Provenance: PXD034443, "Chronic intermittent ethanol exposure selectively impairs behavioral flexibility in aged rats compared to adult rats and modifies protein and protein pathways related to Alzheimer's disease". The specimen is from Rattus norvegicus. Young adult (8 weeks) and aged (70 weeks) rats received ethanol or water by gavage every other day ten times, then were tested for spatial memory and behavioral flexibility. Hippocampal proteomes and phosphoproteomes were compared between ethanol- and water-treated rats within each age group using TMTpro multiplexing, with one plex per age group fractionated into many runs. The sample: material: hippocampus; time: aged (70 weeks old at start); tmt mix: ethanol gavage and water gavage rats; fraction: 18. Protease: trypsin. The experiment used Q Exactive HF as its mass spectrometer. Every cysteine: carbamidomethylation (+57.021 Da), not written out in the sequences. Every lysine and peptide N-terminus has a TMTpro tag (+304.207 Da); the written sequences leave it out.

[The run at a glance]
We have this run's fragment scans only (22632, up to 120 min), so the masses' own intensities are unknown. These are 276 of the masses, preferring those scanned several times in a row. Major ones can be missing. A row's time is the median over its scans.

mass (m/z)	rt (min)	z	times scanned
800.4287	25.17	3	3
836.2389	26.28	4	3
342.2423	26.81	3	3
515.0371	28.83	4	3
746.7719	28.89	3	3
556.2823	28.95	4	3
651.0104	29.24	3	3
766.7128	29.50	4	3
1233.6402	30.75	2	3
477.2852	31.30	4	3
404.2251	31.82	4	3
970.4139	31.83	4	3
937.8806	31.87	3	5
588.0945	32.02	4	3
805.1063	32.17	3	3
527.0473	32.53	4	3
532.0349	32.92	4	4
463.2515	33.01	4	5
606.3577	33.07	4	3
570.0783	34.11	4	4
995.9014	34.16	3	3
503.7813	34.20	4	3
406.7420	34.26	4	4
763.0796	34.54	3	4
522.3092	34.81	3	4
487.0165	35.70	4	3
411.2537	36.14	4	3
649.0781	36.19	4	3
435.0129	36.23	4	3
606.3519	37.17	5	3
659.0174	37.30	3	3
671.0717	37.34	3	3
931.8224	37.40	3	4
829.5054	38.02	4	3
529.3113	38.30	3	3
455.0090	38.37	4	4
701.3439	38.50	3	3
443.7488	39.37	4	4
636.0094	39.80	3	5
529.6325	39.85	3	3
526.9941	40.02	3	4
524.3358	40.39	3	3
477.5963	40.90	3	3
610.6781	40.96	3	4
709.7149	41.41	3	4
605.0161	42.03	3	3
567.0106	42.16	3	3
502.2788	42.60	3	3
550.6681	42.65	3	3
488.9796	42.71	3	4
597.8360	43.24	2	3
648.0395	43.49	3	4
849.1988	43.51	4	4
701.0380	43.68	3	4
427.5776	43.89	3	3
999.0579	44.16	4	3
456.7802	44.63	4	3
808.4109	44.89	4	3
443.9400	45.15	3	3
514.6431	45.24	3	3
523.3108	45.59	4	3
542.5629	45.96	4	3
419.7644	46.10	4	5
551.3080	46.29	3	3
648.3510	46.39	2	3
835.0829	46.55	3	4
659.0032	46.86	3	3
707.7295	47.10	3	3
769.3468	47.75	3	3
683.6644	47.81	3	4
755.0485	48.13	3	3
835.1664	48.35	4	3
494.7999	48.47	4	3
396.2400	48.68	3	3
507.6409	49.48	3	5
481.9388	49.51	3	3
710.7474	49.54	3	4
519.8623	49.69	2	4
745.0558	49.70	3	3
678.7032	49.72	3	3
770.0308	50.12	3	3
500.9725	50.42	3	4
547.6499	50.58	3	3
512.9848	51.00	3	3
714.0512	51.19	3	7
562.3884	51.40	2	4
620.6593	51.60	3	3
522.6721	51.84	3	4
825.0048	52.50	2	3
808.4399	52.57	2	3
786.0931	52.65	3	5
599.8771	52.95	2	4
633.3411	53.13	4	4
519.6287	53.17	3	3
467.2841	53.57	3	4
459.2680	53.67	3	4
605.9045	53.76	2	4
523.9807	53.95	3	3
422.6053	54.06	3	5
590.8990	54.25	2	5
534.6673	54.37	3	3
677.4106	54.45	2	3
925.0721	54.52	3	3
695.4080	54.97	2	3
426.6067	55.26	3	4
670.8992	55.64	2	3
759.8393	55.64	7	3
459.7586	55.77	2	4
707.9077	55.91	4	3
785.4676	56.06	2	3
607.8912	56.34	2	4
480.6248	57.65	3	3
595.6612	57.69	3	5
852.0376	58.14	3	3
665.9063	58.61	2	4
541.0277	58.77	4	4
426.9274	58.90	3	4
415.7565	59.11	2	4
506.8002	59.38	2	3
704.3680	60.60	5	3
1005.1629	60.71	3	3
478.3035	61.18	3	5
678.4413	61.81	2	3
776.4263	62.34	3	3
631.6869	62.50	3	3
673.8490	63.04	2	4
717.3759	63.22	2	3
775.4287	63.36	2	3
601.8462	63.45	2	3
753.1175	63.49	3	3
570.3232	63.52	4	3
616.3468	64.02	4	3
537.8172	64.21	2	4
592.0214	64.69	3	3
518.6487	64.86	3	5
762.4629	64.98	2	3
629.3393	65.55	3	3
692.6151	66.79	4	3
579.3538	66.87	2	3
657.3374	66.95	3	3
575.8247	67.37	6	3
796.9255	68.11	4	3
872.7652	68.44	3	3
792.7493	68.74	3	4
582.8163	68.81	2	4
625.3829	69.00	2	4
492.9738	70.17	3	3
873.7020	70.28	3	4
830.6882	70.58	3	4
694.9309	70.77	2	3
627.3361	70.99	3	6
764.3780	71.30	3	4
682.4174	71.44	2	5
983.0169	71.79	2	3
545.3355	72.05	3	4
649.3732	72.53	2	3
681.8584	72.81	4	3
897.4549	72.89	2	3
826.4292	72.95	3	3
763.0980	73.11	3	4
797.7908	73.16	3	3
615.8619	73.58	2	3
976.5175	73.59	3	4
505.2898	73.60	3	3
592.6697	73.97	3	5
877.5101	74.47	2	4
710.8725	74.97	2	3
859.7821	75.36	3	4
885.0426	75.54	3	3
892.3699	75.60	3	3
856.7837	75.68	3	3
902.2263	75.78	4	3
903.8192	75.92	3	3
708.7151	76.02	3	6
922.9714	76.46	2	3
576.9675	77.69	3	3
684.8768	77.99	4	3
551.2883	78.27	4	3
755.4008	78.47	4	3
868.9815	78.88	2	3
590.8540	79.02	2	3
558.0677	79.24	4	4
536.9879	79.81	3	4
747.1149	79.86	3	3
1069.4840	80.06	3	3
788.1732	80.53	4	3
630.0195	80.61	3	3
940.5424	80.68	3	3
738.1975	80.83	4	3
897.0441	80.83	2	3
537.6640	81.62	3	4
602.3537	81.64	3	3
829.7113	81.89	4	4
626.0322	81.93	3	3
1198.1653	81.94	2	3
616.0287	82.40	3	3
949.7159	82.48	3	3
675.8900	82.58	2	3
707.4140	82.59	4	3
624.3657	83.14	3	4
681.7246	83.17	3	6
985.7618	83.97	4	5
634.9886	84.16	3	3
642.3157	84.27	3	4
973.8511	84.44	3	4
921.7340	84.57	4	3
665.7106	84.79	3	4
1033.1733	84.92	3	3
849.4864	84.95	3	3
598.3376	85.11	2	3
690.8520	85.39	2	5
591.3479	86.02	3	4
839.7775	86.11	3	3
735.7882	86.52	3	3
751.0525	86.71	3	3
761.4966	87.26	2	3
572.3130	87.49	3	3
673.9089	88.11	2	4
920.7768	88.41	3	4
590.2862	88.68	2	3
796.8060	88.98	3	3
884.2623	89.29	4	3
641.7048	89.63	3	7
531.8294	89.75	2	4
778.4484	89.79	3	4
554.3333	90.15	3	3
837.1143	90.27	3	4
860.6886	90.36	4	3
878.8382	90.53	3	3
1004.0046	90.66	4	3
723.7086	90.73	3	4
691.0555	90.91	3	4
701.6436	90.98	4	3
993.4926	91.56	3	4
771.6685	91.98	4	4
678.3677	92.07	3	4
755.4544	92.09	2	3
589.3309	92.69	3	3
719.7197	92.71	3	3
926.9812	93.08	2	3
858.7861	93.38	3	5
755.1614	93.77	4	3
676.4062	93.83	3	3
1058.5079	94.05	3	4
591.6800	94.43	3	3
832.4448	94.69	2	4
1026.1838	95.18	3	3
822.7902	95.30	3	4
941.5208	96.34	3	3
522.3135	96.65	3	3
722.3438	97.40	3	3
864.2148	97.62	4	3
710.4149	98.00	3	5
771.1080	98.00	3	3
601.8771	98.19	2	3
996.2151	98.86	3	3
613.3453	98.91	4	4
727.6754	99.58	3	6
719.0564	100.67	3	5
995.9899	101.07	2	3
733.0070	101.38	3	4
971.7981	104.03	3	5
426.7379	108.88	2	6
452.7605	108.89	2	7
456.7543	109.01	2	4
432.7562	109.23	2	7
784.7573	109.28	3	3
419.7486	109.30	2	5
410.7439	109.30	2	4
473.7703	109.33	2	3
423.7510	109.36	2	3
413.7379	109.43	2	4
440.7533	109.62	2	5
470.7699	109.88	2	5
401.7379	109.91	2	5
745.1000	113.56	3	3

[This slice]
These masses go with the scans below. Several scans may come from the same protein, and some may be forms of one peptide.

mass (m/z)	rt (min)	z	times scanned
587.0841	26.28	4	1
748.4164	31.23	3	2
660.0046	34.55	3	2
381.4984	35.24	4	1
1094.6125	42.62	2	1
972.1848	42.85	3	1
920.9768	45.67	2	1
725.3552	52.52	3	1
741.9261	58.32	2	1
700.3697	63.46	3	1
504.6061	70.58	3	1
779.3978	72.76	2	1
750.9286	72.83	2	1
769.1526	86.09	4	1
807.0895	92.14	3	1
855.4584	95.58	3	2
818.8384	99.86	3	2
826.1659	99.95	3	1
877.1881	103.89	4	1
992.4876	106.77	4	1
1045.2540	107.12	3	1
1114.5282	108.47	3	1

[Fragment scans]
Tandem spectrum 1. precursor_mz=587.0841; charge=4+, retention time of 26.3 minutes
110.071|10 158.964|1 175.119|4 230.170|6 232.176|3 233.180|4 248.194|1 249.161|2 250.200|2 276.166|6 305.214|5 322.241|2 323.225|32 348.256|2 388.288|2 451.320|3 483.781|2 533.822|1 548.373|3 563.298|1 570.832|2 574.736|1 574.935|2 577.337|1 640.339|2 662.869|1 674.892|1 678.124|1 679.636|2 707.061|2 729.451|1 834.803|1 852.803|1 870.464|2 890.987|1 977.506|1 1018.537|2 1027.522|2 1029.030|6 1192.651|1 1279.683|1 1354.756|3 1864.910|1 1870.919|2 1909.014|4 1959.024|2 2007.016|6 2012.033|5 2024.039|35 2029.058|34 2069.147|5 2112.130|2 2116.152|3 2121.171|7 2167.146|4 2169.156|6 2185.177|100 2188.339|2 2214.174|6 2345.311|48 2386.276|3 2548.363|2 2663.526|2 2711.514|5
First choice: EEAKSPEKEETR, very likely, 90%
What each peak is: 175.119 is y1, 276.166 is y2, 483.781 is y5²⁺, 1192.651 is y7, 1279.683 is y8, 640.339 is y8²⁺, 563.298 is b2, 533.822 is b4²⁺, 577.337 is b5²⁺, 2345.311 is parent, 305.214 is intact tag

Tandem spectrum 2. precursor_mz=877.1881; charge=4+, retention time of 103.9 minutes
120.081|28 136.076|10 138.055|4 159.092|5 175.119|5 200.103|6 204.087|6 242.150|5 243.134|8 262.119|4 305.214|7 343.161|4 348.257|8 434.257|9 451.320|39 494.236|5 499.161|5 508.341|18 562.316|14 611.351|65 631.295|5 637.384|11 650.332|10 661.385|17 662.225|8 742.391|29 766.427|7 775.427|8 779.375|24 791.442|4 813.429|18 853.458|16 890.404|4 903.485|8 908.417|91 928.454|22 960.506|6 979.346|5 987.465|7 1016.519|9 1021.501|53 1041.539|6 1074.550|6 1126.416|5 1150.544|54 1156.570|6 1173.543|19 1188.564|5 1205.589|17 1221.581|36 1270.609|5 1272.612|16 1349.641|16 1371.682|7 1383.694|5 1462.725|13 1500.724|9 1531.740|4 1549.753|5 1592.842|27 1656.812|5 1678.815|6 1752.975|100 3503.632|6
First choice: ESEEELEAQISFLQGQLNDLDAMCK, near certain, 99%
What each peak is: 451.320 is y1, 611.351 is y2, 742.391 is y3, 813.429 is y4, 928.454 is y5, 1041.539 is y6, 1156.570 is y7, 1270.609 is y8, 1383.694 is y9, 434.257 is b1, 650.332 is b3, 779.375 is b4, 908.417 is b5, 1021.501 is b6, 1150.544 is b7, 1221.581 is b8, 1349.641 is b9, 1462.725 is b10, 1549.753 is b11, 890.404 is b5-H2O, 1531.740 is b11-H2O, 1678.815 is b12-H2O, 200.103 is int. AQ, 242.150 is int. QI, 243.134 is int. EL, 343.161 is int. LND, 120.081 is immonium F, 305.214 is intact tag

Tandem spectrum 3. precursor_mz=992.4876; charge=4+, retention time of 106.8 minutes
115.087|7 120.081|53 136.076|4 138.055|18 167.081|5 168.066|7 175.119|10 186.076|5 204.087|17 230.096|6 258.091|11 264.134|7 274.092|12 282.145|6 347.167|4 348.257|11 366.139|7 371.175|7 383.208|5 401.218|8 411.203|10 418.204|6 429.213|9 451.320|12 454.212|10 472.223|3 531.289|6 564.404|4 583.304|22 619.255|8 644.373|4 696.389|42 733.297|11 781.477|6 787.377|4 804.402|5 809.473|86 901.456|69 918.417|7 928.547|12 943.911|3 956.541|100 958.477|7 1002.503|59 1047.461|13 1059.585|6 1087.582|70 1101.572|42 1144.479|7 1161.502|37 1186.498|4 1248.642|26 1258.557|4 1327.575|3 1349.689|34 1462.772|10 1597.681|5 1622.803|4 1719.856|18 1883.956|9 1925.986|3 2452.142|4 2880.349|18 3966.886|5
First choice: YDLLFMPPSFPFGGMENPCLTFVTPCLLAGDR, near certain, 99%
What each peak is: 175.119 is y1, 347.167 is y3, 418.204 is y4, 531.289 is y5, 644.373 is y6, 804.402 is y7, 901.456 is y8, 1002.503 is y9, 1101.572 is y10, 1248.642 is y11, 1349.689 is y12, 1462.772 is y13, 1622.803 is y14, 1719.856 is y15, 2452.142 is y22, 2880.349 is y26, 583.304 is b2, 696.389 is b3, 809.473 is b4, 956.541 is b5, 1087.582 is b6, 787.377 is y7-NH3, 781.477 is a4, 928.547 is a5, 1059.585 is a6, 230.096 is int. PC-CO, 258.091 is int. PC, 264.134 is int. PPS-H2O, 282.145 is int. PPS, 371.175 is int. PCL, 429.213 is int. PPSF, 472.223 is int. PCLT, 619.255 is int. PFGGME, 120.081 is immonium F, 136.076 is immonium Y

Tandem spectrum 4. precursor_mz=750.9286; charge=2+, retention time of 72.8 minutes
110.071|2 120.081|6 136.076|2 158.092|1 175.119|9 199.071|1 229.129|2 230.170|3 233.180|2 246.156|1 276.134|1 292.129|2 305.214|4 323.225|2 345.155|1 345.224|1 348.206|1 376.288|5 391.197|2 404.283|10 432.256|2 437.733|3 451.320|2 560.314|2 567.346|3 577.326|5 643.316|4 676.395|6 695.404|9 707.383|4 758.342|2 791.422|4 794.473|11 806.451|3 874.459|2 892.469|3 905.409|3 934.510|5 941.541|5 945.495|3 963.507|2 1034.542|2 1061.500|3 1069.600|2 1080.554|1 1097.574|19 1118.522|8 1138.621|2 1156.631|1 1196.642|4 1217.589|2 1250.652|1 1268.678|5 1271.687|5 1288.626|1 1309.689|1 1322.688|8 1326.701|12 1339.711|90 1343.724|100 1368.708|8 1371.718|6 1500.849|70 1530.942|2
First choice: VYQVFQSVAR, near certain, 99%
What each peak is: 175.119 is y1, 246.156 is y2, 345.224 is y3, 432.256 is y4, 560.314 is y5, 707.383 is y6, 806.451 is y7, 934.510 is y8, 1097.574 is y9, 404.283 is b1, 567.346 is b2, 695.404 is b3, 794.473 is b4, 941.541 is b5, 1069.600 is b6, 1156.631 is b7, 158.092 is y1-NH3, 229.129 is y2-NH3, 1080.554 is y9-NH3, 1138.621 is b7-H2O, 376.288 is a1, 1500.849 is parent, 391.197 is int. YQV, 120.081 is immonium F, 136.076 is immonium Y, 305.214 is intact tag

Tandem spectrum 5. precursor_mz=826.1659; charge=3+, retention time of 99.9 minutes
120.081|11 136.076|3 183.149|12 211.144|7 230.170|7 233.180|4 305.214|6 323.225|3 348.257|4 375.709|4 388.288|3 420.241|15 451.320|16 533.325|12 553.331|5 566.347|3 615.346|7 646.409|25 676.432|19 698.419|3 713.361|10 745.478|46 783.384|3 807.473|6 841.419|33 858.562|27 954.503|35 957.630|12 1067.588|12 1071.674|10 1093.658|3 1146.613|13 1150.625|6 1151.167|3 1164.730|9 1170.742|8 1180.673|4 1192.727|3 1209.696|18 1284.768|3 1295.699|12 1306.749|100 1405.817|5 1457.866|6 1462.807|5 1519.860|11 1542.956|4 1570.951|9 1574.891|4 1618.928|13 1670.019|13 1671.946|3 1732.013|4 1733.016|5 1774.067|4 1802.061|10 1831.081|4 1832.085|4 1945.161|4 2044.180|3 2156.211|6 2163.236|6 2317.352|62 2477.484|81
First choice: none found

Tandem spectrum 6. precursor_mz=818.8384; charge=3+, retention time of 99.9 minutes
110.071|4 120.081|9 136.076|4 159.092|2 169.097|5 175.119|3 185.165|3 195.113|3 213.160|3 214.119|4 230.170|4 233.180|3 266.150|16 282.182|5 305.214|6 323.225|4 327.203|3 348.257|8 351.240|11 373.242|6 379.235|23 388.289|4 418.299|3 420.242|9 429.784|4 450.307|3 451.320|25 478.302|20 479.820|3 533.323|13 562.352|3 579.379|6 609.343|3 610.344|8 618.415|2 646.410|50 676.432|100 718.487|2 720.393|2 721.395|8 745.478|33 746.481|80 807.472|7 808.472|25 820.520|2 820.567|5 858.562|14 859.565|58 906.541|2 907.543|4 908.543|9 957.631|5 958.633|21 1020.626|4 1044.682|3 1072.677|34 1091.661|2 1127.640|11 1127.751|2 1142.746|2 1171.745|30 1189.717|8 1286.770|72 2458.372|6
First choice: DIIVIVNVPPAIVMPQK, near certain, 99%
What each peak is: 451.320 is y1, 579.379 is y2, 676.432 is y3, 807.472 is y4, 906.541 is y5, 420.242 is b1, 533.323 is b2, 646.410 is b3, 745.478 is b4, 858.562 is b5, 957.631 is b6, 562.352 is y2-NH3, 618.415 is a3, 266.150 is int. PPA, 282.182 is int. PAI, 327.203 is int. IVN, 379.235 is int. PPAI, 478.302 is int. PPAIV, 609.343 is int. PPAIVM, 305.214 is intact tag

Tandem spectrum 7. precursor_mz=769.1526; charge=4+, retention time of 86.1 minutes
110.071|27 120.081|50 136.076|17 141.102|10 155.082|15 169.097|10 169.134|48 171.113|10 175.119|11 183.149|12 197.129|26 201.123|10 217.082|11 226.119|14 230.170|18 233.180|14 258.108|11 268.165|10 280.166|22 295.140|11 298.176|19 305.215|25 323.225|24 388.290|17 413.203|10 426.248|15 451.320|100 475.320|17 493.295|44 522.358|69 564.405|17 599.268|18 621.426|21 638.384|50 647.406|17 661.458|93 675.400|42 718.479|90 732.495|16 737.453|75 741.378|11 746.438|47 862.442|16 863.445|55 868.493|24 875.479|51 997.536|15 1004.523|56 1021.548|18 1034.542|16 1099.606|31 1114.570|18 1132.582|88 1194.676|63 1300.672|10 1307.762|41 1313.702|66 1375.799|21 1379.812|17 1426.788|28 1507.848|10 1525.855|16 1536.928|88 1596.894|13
First choice: GIYVMESDDTPVTDADLSQAPIK, very likely, 90%
What each peak is: 451.320 is y1, 564.405 is y2, 661.458 is y3, 732.495 is y4, 475.320 is b2, 638.384 is b3, 737.453 is b4, 868.493 is b5, 997.536 is b6, 280.166 is int. TPV-H2O, 298.176 is int. TPV, 413.203 is int. DTPV, 599.268 is int. PVTDAD, 136.076 is immonium Y, 305.215 is intact tag

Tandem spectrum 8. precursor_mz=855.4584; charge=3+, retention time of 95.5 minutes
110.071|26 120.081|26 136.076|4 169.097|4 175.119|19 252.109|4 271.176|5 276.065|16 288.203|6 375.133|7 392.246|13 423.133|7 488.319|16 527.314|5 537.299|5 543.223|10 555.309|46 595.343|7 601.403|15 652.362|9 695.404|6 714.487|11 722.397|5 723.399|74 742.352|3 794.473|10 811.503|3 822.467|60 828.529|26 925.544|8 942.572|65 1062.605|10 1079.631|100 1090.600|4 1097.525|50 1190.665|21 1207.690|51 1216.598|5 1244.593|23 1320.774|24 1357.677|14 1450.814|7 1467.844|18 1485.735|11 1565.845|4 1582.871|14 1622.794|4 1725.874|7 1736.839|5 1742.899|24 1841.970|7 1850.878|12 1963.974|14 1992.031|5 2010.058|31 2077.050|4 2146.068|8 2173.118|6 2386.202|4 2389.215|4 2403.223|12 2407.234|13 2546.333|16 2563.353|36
First choice: SYPAVCDFLQHNNLLSILR, near certain, 99%
What each peak is: 175.119 is y1, 288.203 is y2, 488.319 is y4, 601.403 is y5, 714.487 is y6, 828.529 is y7, 942.572 is y8, 1079.631 is y9, 1207.690 is y10, 1320.774 is y11, 1467.844 is y12, 1582.871 is y13, 1742.899 is y14, 1841.970 is y15, 2010.058 is y17, 2173.118 is y18, 392.246 is b1, 555.309 is b2, 652.362 is b3, 723.399 is b4, 822.467 is b5, 1097.525 is b7, 1244.593 is b8, 1357.677 is b9, 1485.735 is b10, 1622.794 is b11, 1736.839 is b12, 1850.878 is b13, 1963.974 is b14, 2077.050 is b15, 271.176 is y2-NH3, 811.503 is y7-NH3, 925.544 is y8-NH3, 1062.605 is y9-NH3, 1190.665 is y10-NH3, 595.343 is y10-H2O²⁺, 1450.814 is y12-NH3, 1565.845 is y13-NH3, 1725.874 is y14-NH3, 1992.031 is y17-H2O, 537.299 is b2-H2O, 2146.068 is b16-H2O, 527.314 is a2, 695.404 is a4, 794.473 is a5, 1216.598 is a8, 169.097 is int. PA, 252.109 is int. HN, 276.065 is int. CD, 375.133 is int. VCD, 423.133 is int. CDF, 543.223 is int. PAVCD, 110.071 is immonium H, 120.081 is immonium F, 136.076 is immonium Y

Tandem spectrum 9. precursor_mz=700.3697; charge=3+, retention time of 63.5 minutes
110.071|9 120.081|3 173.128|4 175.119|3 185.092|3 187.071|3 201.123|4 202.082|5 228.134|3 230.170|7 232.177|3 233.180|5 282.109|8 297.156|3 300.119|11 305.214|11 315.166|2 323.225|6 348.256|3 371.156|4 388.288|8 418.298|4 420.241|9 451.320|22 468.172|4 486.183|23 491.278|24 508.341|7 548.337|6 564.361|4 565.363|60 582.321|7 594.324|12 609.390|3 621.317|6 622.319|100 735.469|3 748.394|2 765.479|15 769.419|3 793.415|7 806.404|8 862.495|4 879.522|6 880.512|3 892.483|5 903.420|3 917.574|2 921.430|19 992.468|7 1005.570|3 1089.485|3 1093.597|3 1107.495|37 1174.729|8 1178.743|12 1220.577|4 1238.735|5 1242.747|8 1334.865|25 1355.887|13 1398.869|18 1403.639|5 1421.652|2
First choice: DAMPSDAN(deam)LNSINK, near certain, 99%
What each peak is: 451.320 is y1, 565.363 is y2, 765.479 is y4, 879.522 is y5, 420.241 is b1, 491.278 is b2, 622.319 is b3, 806.404 is b5, 921.430 is b6, 992.468 is b7, 1107.495 is b8, 1220.577 is b9, 1421.652 is b11, 548.337 is y2-NH3, 862.495 is y5-NH3, 903.420 is b6-H2O, 1089.485 is b8-H2O, 1403.639 is b11-H2O, 594.324 is a3, 173.128 is int. SI-CO, 185.092 is int. PS, 187.071 is int. DA, 201.123 is int. SI, 202.082 is int. NS, 228.134 is int. LN, 282.109 is int. PSD-H2O, 297.156 is int. LNS-H2O, 300.119 is int. PSD, 315.166 is int. LNS, 371.156 is int. PSDA, 486.183 is int. PSDAN(deam), 305.214 is intact tag

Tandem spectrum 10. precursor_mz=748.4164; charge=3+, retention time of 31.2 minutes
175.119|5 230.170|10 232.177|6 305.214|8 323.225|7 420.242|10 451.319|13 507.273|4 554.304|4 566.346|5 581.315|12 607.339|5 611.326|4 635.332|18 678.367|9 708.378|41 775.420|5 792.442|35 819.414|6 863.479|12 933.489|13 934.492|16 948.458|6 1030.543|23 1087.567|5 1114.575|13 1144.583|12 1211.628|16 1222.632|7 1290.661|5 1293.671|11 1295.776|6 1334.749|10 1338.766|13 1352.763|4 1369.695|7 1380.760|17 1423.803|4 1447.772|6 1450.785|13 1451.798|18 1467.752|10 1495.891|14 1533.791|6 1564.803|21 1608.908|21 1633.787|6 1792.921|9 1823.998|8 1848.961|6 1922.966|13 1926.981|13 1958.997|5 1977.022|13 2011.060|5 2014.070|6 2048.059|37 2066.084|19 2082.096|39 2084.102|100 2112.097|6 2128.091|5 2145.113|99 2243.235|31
First choice: DSQPSEKAPEDK, near certain, 99%
What each peak is: 451.319 is y1, 566.346 is y2, 792.442 is y4, 863.479 is y5, 1295.776 is y6, 1608.908 is y9, 1823.998 is y11, 420.242 is b1, 507.273 is b2, 635.332 is b3, 819.414 is b5, 948.458 is b6, 1380.760 is b7, 1451.798 is b8, 1792.921 is b11, 678.367 is y3-NH3, 775.420 is y4-NH3, 607.339 is a3, 1352.763 is a7, 1423.803 is a8, 2243.235 is parent, 305.214 is intact tag

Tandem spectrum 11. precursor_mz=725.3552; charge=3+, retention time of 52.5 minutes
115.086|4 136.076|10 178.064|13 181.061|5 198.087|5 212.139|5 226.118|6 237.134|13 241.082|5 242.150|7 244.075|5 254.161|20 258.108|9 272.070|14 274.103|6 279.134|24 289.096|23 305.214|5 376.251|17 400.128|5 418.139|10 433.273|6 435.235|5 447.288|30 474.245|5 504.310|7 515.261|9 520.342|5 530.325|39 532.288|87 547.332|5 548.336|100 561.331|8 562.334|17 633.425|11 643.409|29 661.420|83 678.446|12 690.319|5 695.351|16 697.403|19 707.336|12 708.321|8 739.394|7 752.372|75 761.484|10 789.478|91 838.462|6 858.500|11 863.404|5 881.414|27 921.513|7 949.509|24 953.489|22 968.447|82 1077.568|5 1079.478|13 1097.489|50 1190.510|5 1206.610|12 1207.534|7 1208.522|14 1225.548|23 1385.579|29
First choice: AATLQCQESEGYPRPY, near certain, 99%
What each peak is: 279.134 is y2, 435.235 is y3, 532.288 is y4, 695.351 is y5, 752.372 is y6, 881.414 is y7, 968.447 is y8, 1097.489 is y9, 1225.548 is y10, 1385.579 is y11, 376.251 is b1, 447.288 is b2, 548.336 is b3, 661.420 is b4, 789.478 is b5, 949.509 is b6, 1077.568 is b7, 1206.610 is b8, 515.261 is y4-NH3, 863.404 is y7-H2O, 1079.478 is y9-H2O, 1207.534 is y10-H2O, 1208.522 is y10-NH3, 530.325 is b3-H2O, 643.409 is b4-H2O, 520.342 is a3, 633.425 is a4, 761.484 is a5, 921.513 is a6, 242.150 is int. LQ, 254.161 is int. PR, 258.108 is int. QE, 274.103 is int. SEG, 289.096 is int. QC, 400.128 is int. CQE-H2O, 418.139 is int. CQE, 474.245 is int. GYPR, 136.076 is immonium Y, 305.214 is intact tag

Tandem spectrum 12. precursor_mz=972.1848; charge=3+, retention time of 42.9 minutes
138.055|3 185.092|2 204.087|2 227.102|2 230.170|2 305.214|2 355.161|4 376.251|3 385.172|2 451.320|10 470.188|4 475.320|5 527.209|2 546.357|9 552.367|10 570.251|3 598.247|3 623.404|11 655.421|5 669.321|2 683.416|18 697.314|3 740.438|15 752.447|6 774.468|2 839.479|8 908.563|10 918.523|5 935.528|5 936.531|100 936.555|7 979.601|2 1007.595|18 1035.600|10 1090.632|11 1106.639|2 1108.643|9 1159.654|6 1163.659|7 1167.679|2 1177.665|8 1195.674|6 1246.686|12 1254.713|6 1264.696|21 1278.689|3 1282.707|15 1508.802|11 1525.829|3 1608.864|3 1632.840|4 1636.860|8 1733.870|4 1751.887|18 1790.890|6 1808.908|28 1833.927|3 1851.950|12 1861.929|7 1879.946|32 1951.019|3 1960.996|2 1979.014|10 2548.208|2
First choice: AVAHGPVATSSPEQN(deam)GAVPSEATK, near certain, 99%
What each peak is: 451.320 is y1, 552.367 is y2, 623.404 is y3, 752.447 is y4, 839.479 is y5, 936.531 is y6, 1035.600 is y7, 1106.639 is y8, 1163.659 is y9, 1278.689 is y10, 1632.840 is y13, 376.251 is b1, 475.320 is b2, 546.357 is b3, 683.416 is b4, 740.438 is b5, 936.555 is b7, 1007.595 is b8, 1108.643 is b9, 1195.674 is b10, 1282.707 is b11, 1508.802 is b13, 1636.860 is b14, 1751.887 is b15, 1808.908 is b16, 1879.946 is b17, 1979.014 is b18, 918.523 is y6-H2O, 1090.632 is b9-H2O, 1177.665 is b10-H2O, 1264.696 is b11-H2O, 1733.870 is b15-H2O, 1790.890 is b16-H2O, 1861.929 is b17-H2O, 1960.996 is b18-H2O, 655.421 is a4, 908.563 is a7, 979.601 is a8, 1167.679 is a10, 1254.713 is a11, 1608.864 is a14, 1851.950 is a17, 1951.019 is a18, 185.092 is int. SP, 227.102 is int. PE, 355.161 is int. PEQ, 385.172 is int. PSEA, 470.188 is int. PEQN(deam), 527.209 is int. PEQN(deam)G, 598.247 is int. PEQN(deam)GA, 305.214 is intact tag

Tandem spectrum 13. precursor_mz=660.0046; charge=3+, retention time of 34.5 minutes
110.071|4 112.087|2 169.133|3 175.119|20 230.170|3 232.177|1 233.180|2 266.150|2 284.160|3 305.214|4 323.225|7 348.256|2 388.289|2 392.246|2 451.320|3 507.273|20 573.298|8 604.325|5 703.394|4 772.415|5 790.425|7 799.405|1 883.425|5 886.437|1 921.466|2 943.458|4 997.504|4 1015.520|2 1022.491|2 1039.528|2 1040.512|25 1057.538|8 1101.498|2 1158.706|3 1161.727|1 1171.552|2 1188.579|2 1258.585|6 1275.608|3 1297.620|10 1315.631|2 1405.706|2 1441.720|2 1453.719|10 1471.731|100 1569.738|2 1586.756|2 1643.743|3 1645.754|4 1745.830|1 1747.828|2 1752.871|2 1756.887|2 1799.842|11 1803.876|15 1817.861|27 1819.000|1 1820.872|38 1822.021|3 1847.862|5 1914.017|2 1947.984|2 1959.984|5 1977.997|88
First choice: SDPVSMPGSSRPVSDR, near certain, 99%
What each peak is: 175.119 is y1, 573.298 is y5, 1057.538 is y10, 1188.579 is y11, 1275.608 is y12, 1471.731 is y14, 1586.756 is y15, 392.246 is b1, 507.273 is b2, 604.325 is b3, 703.394 is b4, 790.425 is b5, 921.466 is b6, 1405.706 is b11, 1803.876 is b15, 799.405 is y7-NH3, 886.437 is y8-NH3, 943.458 is y9-NH3, 1039.528 is y10-H2O, 1040.512 is y10-NH3, 1171.552 is y11-NH3, 1258.585 is y12-NH3, 1453.719 is y14-H2O, 1569.738 is y15-NH3, 772.415 is b5-H2O, 1977.997 is parent, 266.150 is int. PVS-H2O, 284.160 is int. PVS, 112.087 is immonium R-NH3, 305.214 is intact tag

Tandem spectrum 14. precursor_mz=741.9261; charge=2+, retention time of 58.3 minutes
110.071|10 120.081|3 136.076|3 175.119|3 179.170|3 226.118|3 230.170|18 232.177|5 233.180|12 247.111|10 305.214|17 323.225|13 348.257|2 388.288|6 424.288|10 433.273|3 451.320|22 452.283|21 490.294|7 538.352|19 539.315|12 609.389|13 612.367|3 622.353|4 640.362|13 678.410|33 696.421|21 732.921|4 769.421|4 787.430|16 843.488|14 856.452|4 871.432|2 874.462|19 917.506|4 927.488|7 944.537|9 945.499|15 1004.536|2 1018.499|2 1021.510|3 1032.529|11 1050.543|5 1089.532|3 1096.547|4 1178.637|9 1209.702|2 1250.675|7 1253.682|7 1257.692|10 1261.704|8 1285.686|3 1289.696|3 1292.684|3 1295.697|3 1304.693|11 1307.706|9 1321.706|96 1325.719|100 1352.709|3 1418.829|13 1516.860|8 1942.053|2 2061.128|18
First choice: FSTFSASK, near certain, 99%
What each peak is: 451.320 is y1, 538.352 is y2, 609.389 is y3, 696.421 is y4, 843.488 is y5, 944.537 is y6, 452.283 is b1, 539.315 is b2, 640.362 is b3, 787.430 is b4, 874.462 is b5, 945.499 is b6, 1032.529 is b7, 678.410 is y4-H2O, 622.353 is b3-H2O, 769.421 is b4-H2O, 856.452 is b5-H2O, 927.488 is b6-H2O, 424.288 is a1, 612.367 is a3, 917.506 is a6, 1004.536 is a7, 732.921 is parent-H2O²⁺, 120.081 is immonium F, 305.214 is intact tag

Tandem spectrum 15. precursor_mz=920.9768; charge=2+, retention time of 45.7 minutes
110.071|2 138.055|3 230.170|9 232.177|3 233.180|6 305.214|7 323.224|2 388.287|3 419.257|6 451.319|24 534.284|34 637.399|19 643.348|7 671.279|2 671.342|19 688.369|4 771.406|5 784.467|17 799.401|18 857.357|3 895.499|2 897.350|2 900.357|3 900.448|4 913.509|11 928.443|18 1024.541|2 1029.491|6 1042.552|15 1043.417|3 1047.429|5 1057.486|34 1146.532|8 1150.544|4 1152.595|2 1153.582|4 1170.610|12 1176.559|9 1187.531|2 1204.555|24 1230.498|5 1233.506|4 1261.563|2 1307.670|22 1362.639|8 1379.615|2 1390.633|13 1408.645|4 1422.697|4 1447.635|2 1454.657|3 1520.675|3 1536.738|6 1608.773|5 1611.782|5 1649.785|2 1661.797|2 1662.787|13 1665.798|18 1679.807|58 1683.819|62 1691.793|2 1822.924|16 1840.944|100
First choice: NDHQEEFWK, near certain, 99%
What each peak is: 451.319 is y1, 637.399 is y2, 784.467 is y3, 913.509 is y4, 1042.552 is y5, 1170.610 is y6, 1307.670 is y7, 1422.697 is y8, 419.257 is b1, 534.284 is b2, 671.342 is b3, 799.401 is b4, 928.443 is b5, 1057.486 is b6, 1204.555 is b7, 1390.633 is b8, 895.499 is y4-H2O, 1024.541 is y5-H2O, 1152.595 is y6-H2O, 1153.582 is y6-NH3, 1187.531 is b7-NH3, 643.348 is a3, 771.406 is a4, 900.448 is a5, 1029.491 is a6, 1176.559 is a7, 1362.639 is a8, 1840.944 is parent, 110.071 is immonium H, 305.214 is intact tag

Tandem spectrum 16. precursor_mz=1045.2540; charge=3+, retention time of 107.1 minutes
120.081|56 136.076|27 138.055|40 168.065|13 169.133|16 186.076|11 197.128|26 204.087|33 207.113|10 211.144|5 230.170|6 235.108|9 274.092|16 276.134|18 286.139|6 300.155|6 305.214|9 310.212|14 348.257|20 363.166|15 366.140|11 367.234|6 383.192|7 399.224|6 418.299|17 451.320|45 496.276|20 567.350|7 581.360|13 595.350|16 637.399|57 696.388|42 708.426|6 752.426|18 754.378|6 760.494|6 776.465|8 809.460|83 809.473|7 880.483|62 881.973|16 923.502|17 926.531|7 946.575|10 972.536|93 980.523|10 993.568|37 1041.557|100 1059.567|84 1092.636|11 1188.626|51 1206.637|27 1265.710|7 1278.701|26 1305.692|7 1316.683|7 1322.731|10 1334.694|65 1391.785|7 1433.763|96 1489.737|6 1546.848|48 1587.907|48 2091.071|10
First choice: LYDLYSFQVIPVIGEVIAGDWK, near certain, 99%
What each peak is: 451.320 is y1, 637.399 is y2, 752.426 is y3, 880.483 is y5, 993.568 is y6, 1092.636 is y7, 1278.701 is y9, 1391.785 is y10, 1587.907 is y12, 418.299 is b1, 581.360 is b2, 696.388 is b3, 809.473 is b4, 972.536 is b5, 1059.567 is b6, 1206.637 is b7, 1334.694 is b8, 1433.763 is b9, 1546.848 is b10, 1041.557 is b6-H2O, 1188.626 is b7-H2O, 1316.683 is b8-H2O, 169.133 is int. PV-CO, 197.128 is int. PV, 207.113 is int. SF-CO, 211.144 is int. IP, 235.108 is int. SF, 276.134 is int. FQ, 286.139 is int. GEV, 300.155 is int. IGE, 310.212 is int. VIP, 363.166 is int. SFQ, 367.234 is int. PVIG, 399.224 is int. VIGE, 496.276 is int. PVIGE, 120.081 is immonium F, 136.076 is immonium Y, 305.214 is intact tag

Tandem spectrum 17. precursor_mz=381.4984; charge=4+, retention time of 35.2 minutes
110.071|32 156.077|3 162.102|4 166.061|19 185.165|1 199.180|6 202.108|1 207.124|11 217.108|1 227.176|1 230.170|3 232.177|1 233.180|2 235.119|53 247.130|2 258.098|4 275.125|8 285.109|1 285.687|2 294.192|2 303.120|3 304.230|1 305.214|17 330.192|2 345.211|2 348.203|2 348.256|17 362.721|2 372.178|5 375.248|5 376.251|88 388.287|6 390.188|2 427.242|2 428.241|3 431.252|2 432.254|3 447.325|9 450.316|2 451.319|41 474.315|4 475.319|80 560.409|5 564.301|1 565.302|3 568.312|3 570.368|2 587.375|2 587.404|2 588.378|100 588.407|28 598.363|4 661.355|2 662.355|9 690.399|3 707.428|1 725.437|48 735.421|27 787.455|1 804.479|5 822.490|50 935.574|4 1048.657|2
First choice: AVLIPHHK, near certain, 99%
What each peak is: 451.319 is y1, 588.378 is y2, 725.437 is y3, 822.490 is y4, 935.574 is y5, 1048.657 is y6, 376.251 is b1, 475.319 is b2, 588.407 is b3, 570.368 is y2-H2O, 707.428 is y3-H2O, 804.479 is y4-H2O, 348.256 is a1, 447.325 is a2, 560.409 is a3, 199.180 is int. LI-CO, 207.124 is int. PH-CO, 227.176 is int. LI, 235.119 is int. PH, 247.130 is int. HH-CO, 275.125 is int. HH, 348.203 is int. IPH, 372.178 is int. PHH, 110.071 is immonium H, 305.214 is intact tag

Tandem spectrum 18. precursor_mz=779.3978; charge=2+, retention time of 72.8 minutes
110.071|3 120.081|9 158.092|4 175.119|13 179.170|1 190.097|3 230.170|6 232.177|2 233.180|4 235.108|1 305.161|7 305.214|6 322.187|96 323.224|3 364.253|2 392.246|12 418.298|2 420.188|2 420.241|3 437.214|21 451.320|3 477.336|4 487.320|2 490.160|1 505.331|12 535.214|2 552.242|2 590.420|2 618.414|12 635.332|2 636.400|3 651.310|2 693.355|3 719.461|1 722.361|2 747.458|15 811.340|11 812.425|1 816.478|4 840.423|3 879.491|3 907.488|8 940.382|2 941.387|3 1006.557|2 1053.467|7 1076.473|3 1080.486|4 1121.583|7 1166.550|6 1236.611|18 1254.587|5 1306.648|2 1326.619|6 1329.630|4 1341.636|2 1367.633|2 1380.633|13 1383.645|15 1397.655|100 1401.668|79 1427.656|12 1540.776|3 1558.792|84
First choice: SIIECVDDFR, near certain, 99%
What each peak is: 175.119 is y1, 322.187 is y2, 437.214 is y3, 552.242 is y4, 651.310 is y5, 811.340 is y6, 940.382 is y7, 1053.467 is y8, 1166.550 is y9, 392.246 is b1, 505.331 is b2, 618.414 is b3, 747.458 is b4, 907.488 is b5, 1006.557 is b6, 1121.583 is b7, 1236.611 is b8, 158.092 is y1-NH3, 305.161 is y2-NH3, 420.188 is y3-NH3, 535.214 is y4-NH3, 487.320 is b2-H2O, 364.253 is a1, 477.336 is a2, 590.420 is a3, 719.461 is a4, 879.491 is a5, 490.160 is int. CVDD, 120.081 is immonium F, 305.214 is intact tag

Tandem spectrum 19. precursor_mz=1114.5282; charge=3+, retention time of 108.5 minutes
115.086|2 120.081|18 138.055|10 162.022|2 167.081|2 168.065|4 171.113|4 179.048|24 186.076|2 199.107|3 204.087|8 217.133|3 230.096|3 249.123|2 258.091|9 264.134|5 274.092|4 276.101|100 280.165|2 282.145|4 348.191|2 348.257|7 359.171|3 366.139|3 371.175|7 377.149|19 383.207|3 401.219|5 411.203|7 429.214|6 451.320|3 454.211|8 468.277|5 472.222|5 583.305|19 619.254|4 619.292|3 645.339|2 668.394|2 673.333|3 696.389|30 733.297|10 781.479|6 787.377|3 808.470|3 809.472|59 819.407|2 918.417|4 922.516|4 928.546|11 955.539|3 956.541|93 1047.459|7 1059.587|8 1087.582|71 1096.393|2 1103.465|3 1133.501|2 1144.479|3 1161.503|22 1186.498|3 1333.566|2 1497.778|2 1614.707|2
Against scan 3, this peptide measures about 625.36 Da lighter. Shared peaks include that scan's b2, b3, b4, b5 and b6. Shifted by that mass: scan 3's y7 to 179.048 (y1 here), y8 to 276.101 (y2 here), y9 to 377.149 (y3 here).
First choice: YDLLFMPPSFPFGGMENPCLTFVTPC, very likely, 90%
What each peak is: 179.048 is y1, 276.101 is y2, 377.149 is y3, 468.277 is b1, 583.305 is b2, 696.389 is b3, 809.472 is b4, 956.541 is b5, 1087.582 is b6, 258.091 is y2-H2O, 819.407 is y7-H2O, 1497.778 is b10-H2O, 668.394 is a3, 781.479 is a4, 928.546 is a5, 1059.587 is a6, 171.113 is int. TP-CO, 199.107 is int. TP, 249.123 is int. TF, 264.134 is int. PPS-H2O, 282.145 is int. PPS, 348.191 is int. TFV, 359.171 is int. PFGG, 371.175 is int. PCL, 429.214 is int. PPSF, 472.222 is int. PCLT, 619.254 is int. PFGGME, 619.292 is int. PCLTF, 673.333 is int. PPSFPF, 120.081 is immonium F

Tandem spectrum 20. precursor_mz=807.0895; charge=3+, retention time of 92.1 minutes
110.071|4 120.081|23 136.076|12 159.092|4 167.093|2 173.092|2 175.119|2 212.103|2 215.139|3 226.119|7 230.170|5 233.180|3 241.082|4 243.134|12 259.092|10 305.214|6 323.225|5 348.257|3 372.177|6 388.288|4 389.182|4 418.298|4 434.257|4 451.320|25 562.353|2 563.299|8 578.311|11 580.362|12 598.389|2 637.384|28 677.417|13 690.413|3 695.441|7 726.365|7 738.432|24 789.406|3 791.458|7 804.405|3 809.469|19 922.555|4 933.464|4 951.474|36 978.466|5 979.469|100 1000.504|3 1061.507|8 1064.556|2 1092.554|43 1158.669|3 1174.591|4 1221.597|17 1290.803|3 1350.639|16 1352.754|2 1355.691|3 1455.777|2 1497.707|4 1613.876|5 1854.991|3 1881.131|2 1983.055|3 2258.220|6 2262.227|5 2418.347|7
First choice: EEYN(-nh3)GVIEEFLATGEK, likely, 70%; else other, long shot, 30%
What each peak is: 451.320 is y1, 580.362 is y2, 637.384 is y3, 738.432 is y4, 809.469 is y5, 922.555 is y6, 434.257 is b1, 563.299 is b2, 726.365 is b3, 979.469 is b6, 1092.554 is b7, 1221.597 is b8, 1350.639 is b9, 1497.707 is b10, 562.353 is y2-H2O, 791.458 is y5-H2O, 951.474 is a6, 1064.556 is a7, 173.092 is int. AT, 215.139 is int. IE-CO, 241.082 is int. EE-H2O, 243.134 is int. IE, 259.092 is int. EE, 372.177 is int. IEE, 120.081 is immonium F, 136.076 is immonium Y, 305.214 is intact tag

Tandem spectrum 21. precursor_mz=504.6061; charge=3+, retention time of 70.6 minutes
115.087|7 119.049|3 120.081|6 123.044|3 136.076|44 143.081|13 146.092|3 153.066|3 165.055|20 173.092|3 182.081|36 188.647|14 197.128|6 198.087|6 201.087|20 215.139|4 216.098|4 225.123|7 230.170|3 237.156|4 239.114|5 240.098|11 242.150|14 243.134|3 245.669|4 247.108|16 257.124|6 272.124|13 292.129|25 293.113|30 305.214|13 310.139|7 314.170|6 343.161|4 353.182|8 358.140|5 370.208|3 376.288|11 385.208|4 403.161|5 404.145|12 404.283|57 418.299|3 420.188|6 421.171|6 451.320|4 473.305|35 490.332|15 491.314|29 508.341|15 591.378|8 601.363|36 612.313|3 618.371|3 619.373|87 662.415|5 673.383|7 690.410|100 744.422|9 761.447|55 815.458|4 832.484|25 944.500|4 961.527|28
First choice: VSQAAAELQQY, near certain, 99%
What each peak is: 182.081 is y1, 310.139 is y2, 404.283 is b1, 491.314 is b2, 619.373 is b3, 690.410 is b4, 761.447 is b5, 832.484 is b6, 961.527 is b7, 292.129 is y2-H2O, 293.113 is y2-NH3, 420.188 is y3-H2O, 421.171 is y3-NH3, 473.305 is b2-H2O, 601.363 is b3-H2O, 673.383 is b4-NH3, 744.422 is b5-NH3, 815.458 is b6-NH3, 944.500 is b7-NH3, 376.288 is a1, 591.378 is a3, 662.415 is a4, 115.087 is int. AA-CO, 143.081 is int. AA, 173.092 is int. AE-CO, 198.087 is int. SQ-H2O, 201.087 is int. AE, 215.139 is int. EL-CO, 216.098 is int. SQ, 225.123 is int. EL-H2O, 242.150 is int. LQ, 243.134 is int. EL, 257.124 is int. QQ, 272.124 is int. AAE, 314.170 is int. AEL, 343.161 is int. AAAE, 370.208 is int. LQQ, 385.208 is int. AAEL, 136.076 is immonium Y, 305.214 is intact tag

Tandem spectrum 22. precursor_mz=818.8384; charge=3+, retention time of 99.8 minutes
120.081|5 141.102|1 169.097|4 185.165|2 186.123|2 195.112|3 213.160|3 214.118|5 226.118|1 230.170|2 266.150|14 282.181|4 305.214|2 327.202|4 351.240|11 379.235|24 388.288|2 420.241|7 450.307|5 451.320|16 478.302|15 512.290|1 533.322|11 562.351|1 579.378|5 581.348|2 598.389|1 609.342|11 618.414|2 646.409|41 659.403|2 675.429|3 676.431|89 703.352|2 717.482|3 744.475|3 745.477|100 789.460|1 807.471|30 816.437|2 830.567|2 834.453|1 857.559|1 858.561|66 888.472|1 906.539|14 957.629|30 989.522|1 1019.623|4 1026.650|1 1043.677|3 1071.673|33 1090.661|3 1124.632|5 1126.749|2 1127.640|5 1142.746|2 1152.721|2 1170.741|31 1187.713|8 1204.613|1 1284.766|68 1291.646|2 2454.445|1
The same precursor as scan 6 and at about the same time. The peaks in common include scan 6's b4, b5, b6, y1, y2, y3, y4 and y5.
First choice: DIIVIVNVPPAIVMPQK, near certain, 99%
What each peak is: 451.320 is y1, 579.378 is y2, 676.431 is y3, 807.471 is y4, 906.539 is y5, 1019.623 is y6, 1090.661 is y7, 1187.713 is y8, 1284.766 is y9, 420.241 is b1, 533.322 is b2, 646.409 is b3, 745.477 is b4, 858.561 is b5, 957.629 is b6, 1071.673 is b7, 1170.741 is b8, 562.351 is y2-NH3, 659.403 is y3-NH3, 789.460 is y4-H2O, 1152.721 is b8-H2O, 618.414 is a3, 717.482 is a4, 830.567 is a5, 1043.677 is a7, 1142.746 is a8, 141.102 is int. PA-CO, 169.097 is int. PA, 185.165 is int. IV-CO, 186.123 is int. VN-CO, 195.112 is int. PP, 213.160 is int. IV, 214.118 is int. VN, 226.118 is int. PQ, 266.150 is int. PPA, 282.181 is int. PAI, 327.202 is int. IVN, 379.235 is int. PPAI, 478.302 is int. PPAIV, 512.290 is int. PAIVM, 609.342 is int. PPAIVM, 305.214 is intact tag

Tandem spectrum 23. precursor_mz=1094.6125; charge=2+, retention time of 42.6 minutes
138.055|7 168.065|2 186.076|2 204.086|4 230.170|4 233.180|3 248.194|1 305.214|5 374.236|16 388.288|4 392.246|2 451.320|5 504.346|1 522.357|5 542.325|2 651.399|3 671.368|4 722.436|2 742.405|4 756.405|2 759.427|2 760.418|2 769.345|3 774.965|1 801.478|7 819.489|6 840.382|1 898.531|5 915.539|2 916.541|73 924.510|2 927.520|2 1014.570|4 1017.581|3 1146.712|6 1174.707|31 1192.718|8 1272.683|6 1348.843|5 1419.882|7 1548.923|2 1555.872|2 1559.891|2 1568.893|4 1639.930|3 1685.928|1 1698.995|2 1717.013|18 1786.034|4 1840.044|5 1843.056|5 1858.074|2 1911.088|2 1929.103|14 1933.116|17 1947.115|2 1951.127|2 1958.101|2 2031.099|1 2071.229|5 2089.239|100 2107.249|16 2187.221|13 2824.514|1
First choice: S(ph)PAEAKPPAEAK, near certain, 98%
What each peak is: 451.320 is y1, 522.357 is y2, 651.399 is y3, 722.436 is y4, 819.489 is y5, 916.541 is y6, 1348.843 is y7, 1419.882 is y8, 1548.923 is y9, 774.965 is y9²⁺, 1717.013 is y11, 769.345 is b4, 840.382 is b5, 1272.683 is b6, 504.346 is y2-H2O, 801.478 is y5-H2O, 898.531 is y6-H2O, 1698.995 is y11-H2O, 542.325 is b3-H3PO4, 671.368 is b4-H3PO4, 742.405 is b5-H3PO4, 1174.707 is b6-H3PO4, 760.418 is b9-H2O²⁺, 1568.893 is b10-H3PO4, 1639.930 is b11-H3PO4, 305.214 is intact tag

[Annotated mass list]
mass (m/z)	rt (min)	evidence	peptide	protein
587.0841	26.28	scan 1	EEAKSPEKEETR	Nefh
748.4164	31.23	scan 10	DSQPSEKAPEDK	Nefh
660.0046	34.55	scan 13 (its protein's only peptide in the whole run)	SDPVSMPGSSRPVSDR	Bcas3 (rests on one peptide)
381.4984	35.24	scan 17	AVLIPHHK	Sec23ip
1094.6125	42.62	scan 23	S(ph)PAEAKPPAEAK	Nefh
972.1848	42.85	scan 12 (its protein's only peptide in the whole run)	AVAHGPVATSSPEQN(deam)GAVPSEATK	Slc6a9 (rests on one peptide)
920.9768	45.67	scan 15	NDHQEEFWK	Rnpep
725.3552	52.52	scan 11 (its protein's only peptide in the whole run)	AATLQCQESEGYPRPY	Jam3 (rests on one peptide)
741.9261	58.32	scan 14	FSTFSASK	Camsap1
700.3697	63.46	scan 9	DAMPSDAN(deam)LNSINK	Ppp3ca
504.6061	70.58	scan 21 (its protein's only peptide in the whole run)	VSQAAAELQQY	Guanine nucleotide binding protein gamma 10 subunit (O35358) (rests on one peptide)
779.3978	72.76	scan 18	SIIECVDDFR	Sec23ip
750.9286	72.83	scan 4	VYQVFQSVAR	Coq5
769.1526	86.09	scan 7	GIYVMESDDTPVTDADLSQAPIK	Camsap1
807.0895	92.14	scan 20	EEYN(-nh3)GVIEEFLATGEK (uncertain)	Rnpep, if the peptide is right
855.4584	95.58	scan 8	SYPAVCDFLQHNNLLSILR	Ppp3ca
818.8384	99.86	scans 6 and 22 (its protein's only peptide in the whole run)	DIIVIVNVPPAIVMPQK	Ncam2 (rests on one peptide)
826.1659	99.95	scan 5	not assigned	-
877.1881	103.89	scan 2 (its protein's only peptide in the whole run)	ESEEELEAQISFLQGQLNDLDAMCK	Tbc1d5 (rests on one peptide)
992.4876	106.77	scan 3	YDLLFMPPSFPFGGMENPCLTFVTPCLLAGDR	Rnpep
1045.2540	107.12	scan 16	LYDLYSFQVIPVIGEVIAGDWK	Coq5
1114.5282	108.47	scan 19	YDLLFMPPSFPFGGMENPCLTFVTPC	Rnpep

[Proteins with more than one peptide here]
- Scans 1, 10 and 23: 3 peptides of Neurofilament heavy polypeptide (Nefh, P16884). These scans cover residues 720-731, 856-867 and 1055-1066 of its 1072 residues.
- Scans 3, 15 and 19: 3 peptides of Aminopeptidase B (Rnpep, O09175). These scans cover residues 286-317 and 582-590 of its 650 residues. Scan 20 may belong here too.
- Scans 4 and 16: 2 peptides of 2-methoxy-6-polyprenyl-1,4-benzoquinol methylase, mitochondrial (Coq5, Q4G064). These scans cover residues 68-77 and 258-279 of its 327 residues.
- Scans 7 and 14: 2 peptides of Calmodulin-regulated spectrin-associated protein 1 (Camsap1, D3Z8E6). These scans cover residues 117-139 and 171-178 of its 1604 residues.
- Scans 8 and 9: 2 peptides of Protein phosphatase 3 catalytic subunit alpha (Ppp3ca, P63329). These scans cover residues 261-279 and 488-501 of its 521 residues.
- Scans 17 and 18: 2 peptides of SEC23-interacting protein (Sec23ip, A6IA18). These scans cover residues 460-469 and 842-849 of its 1005 residues.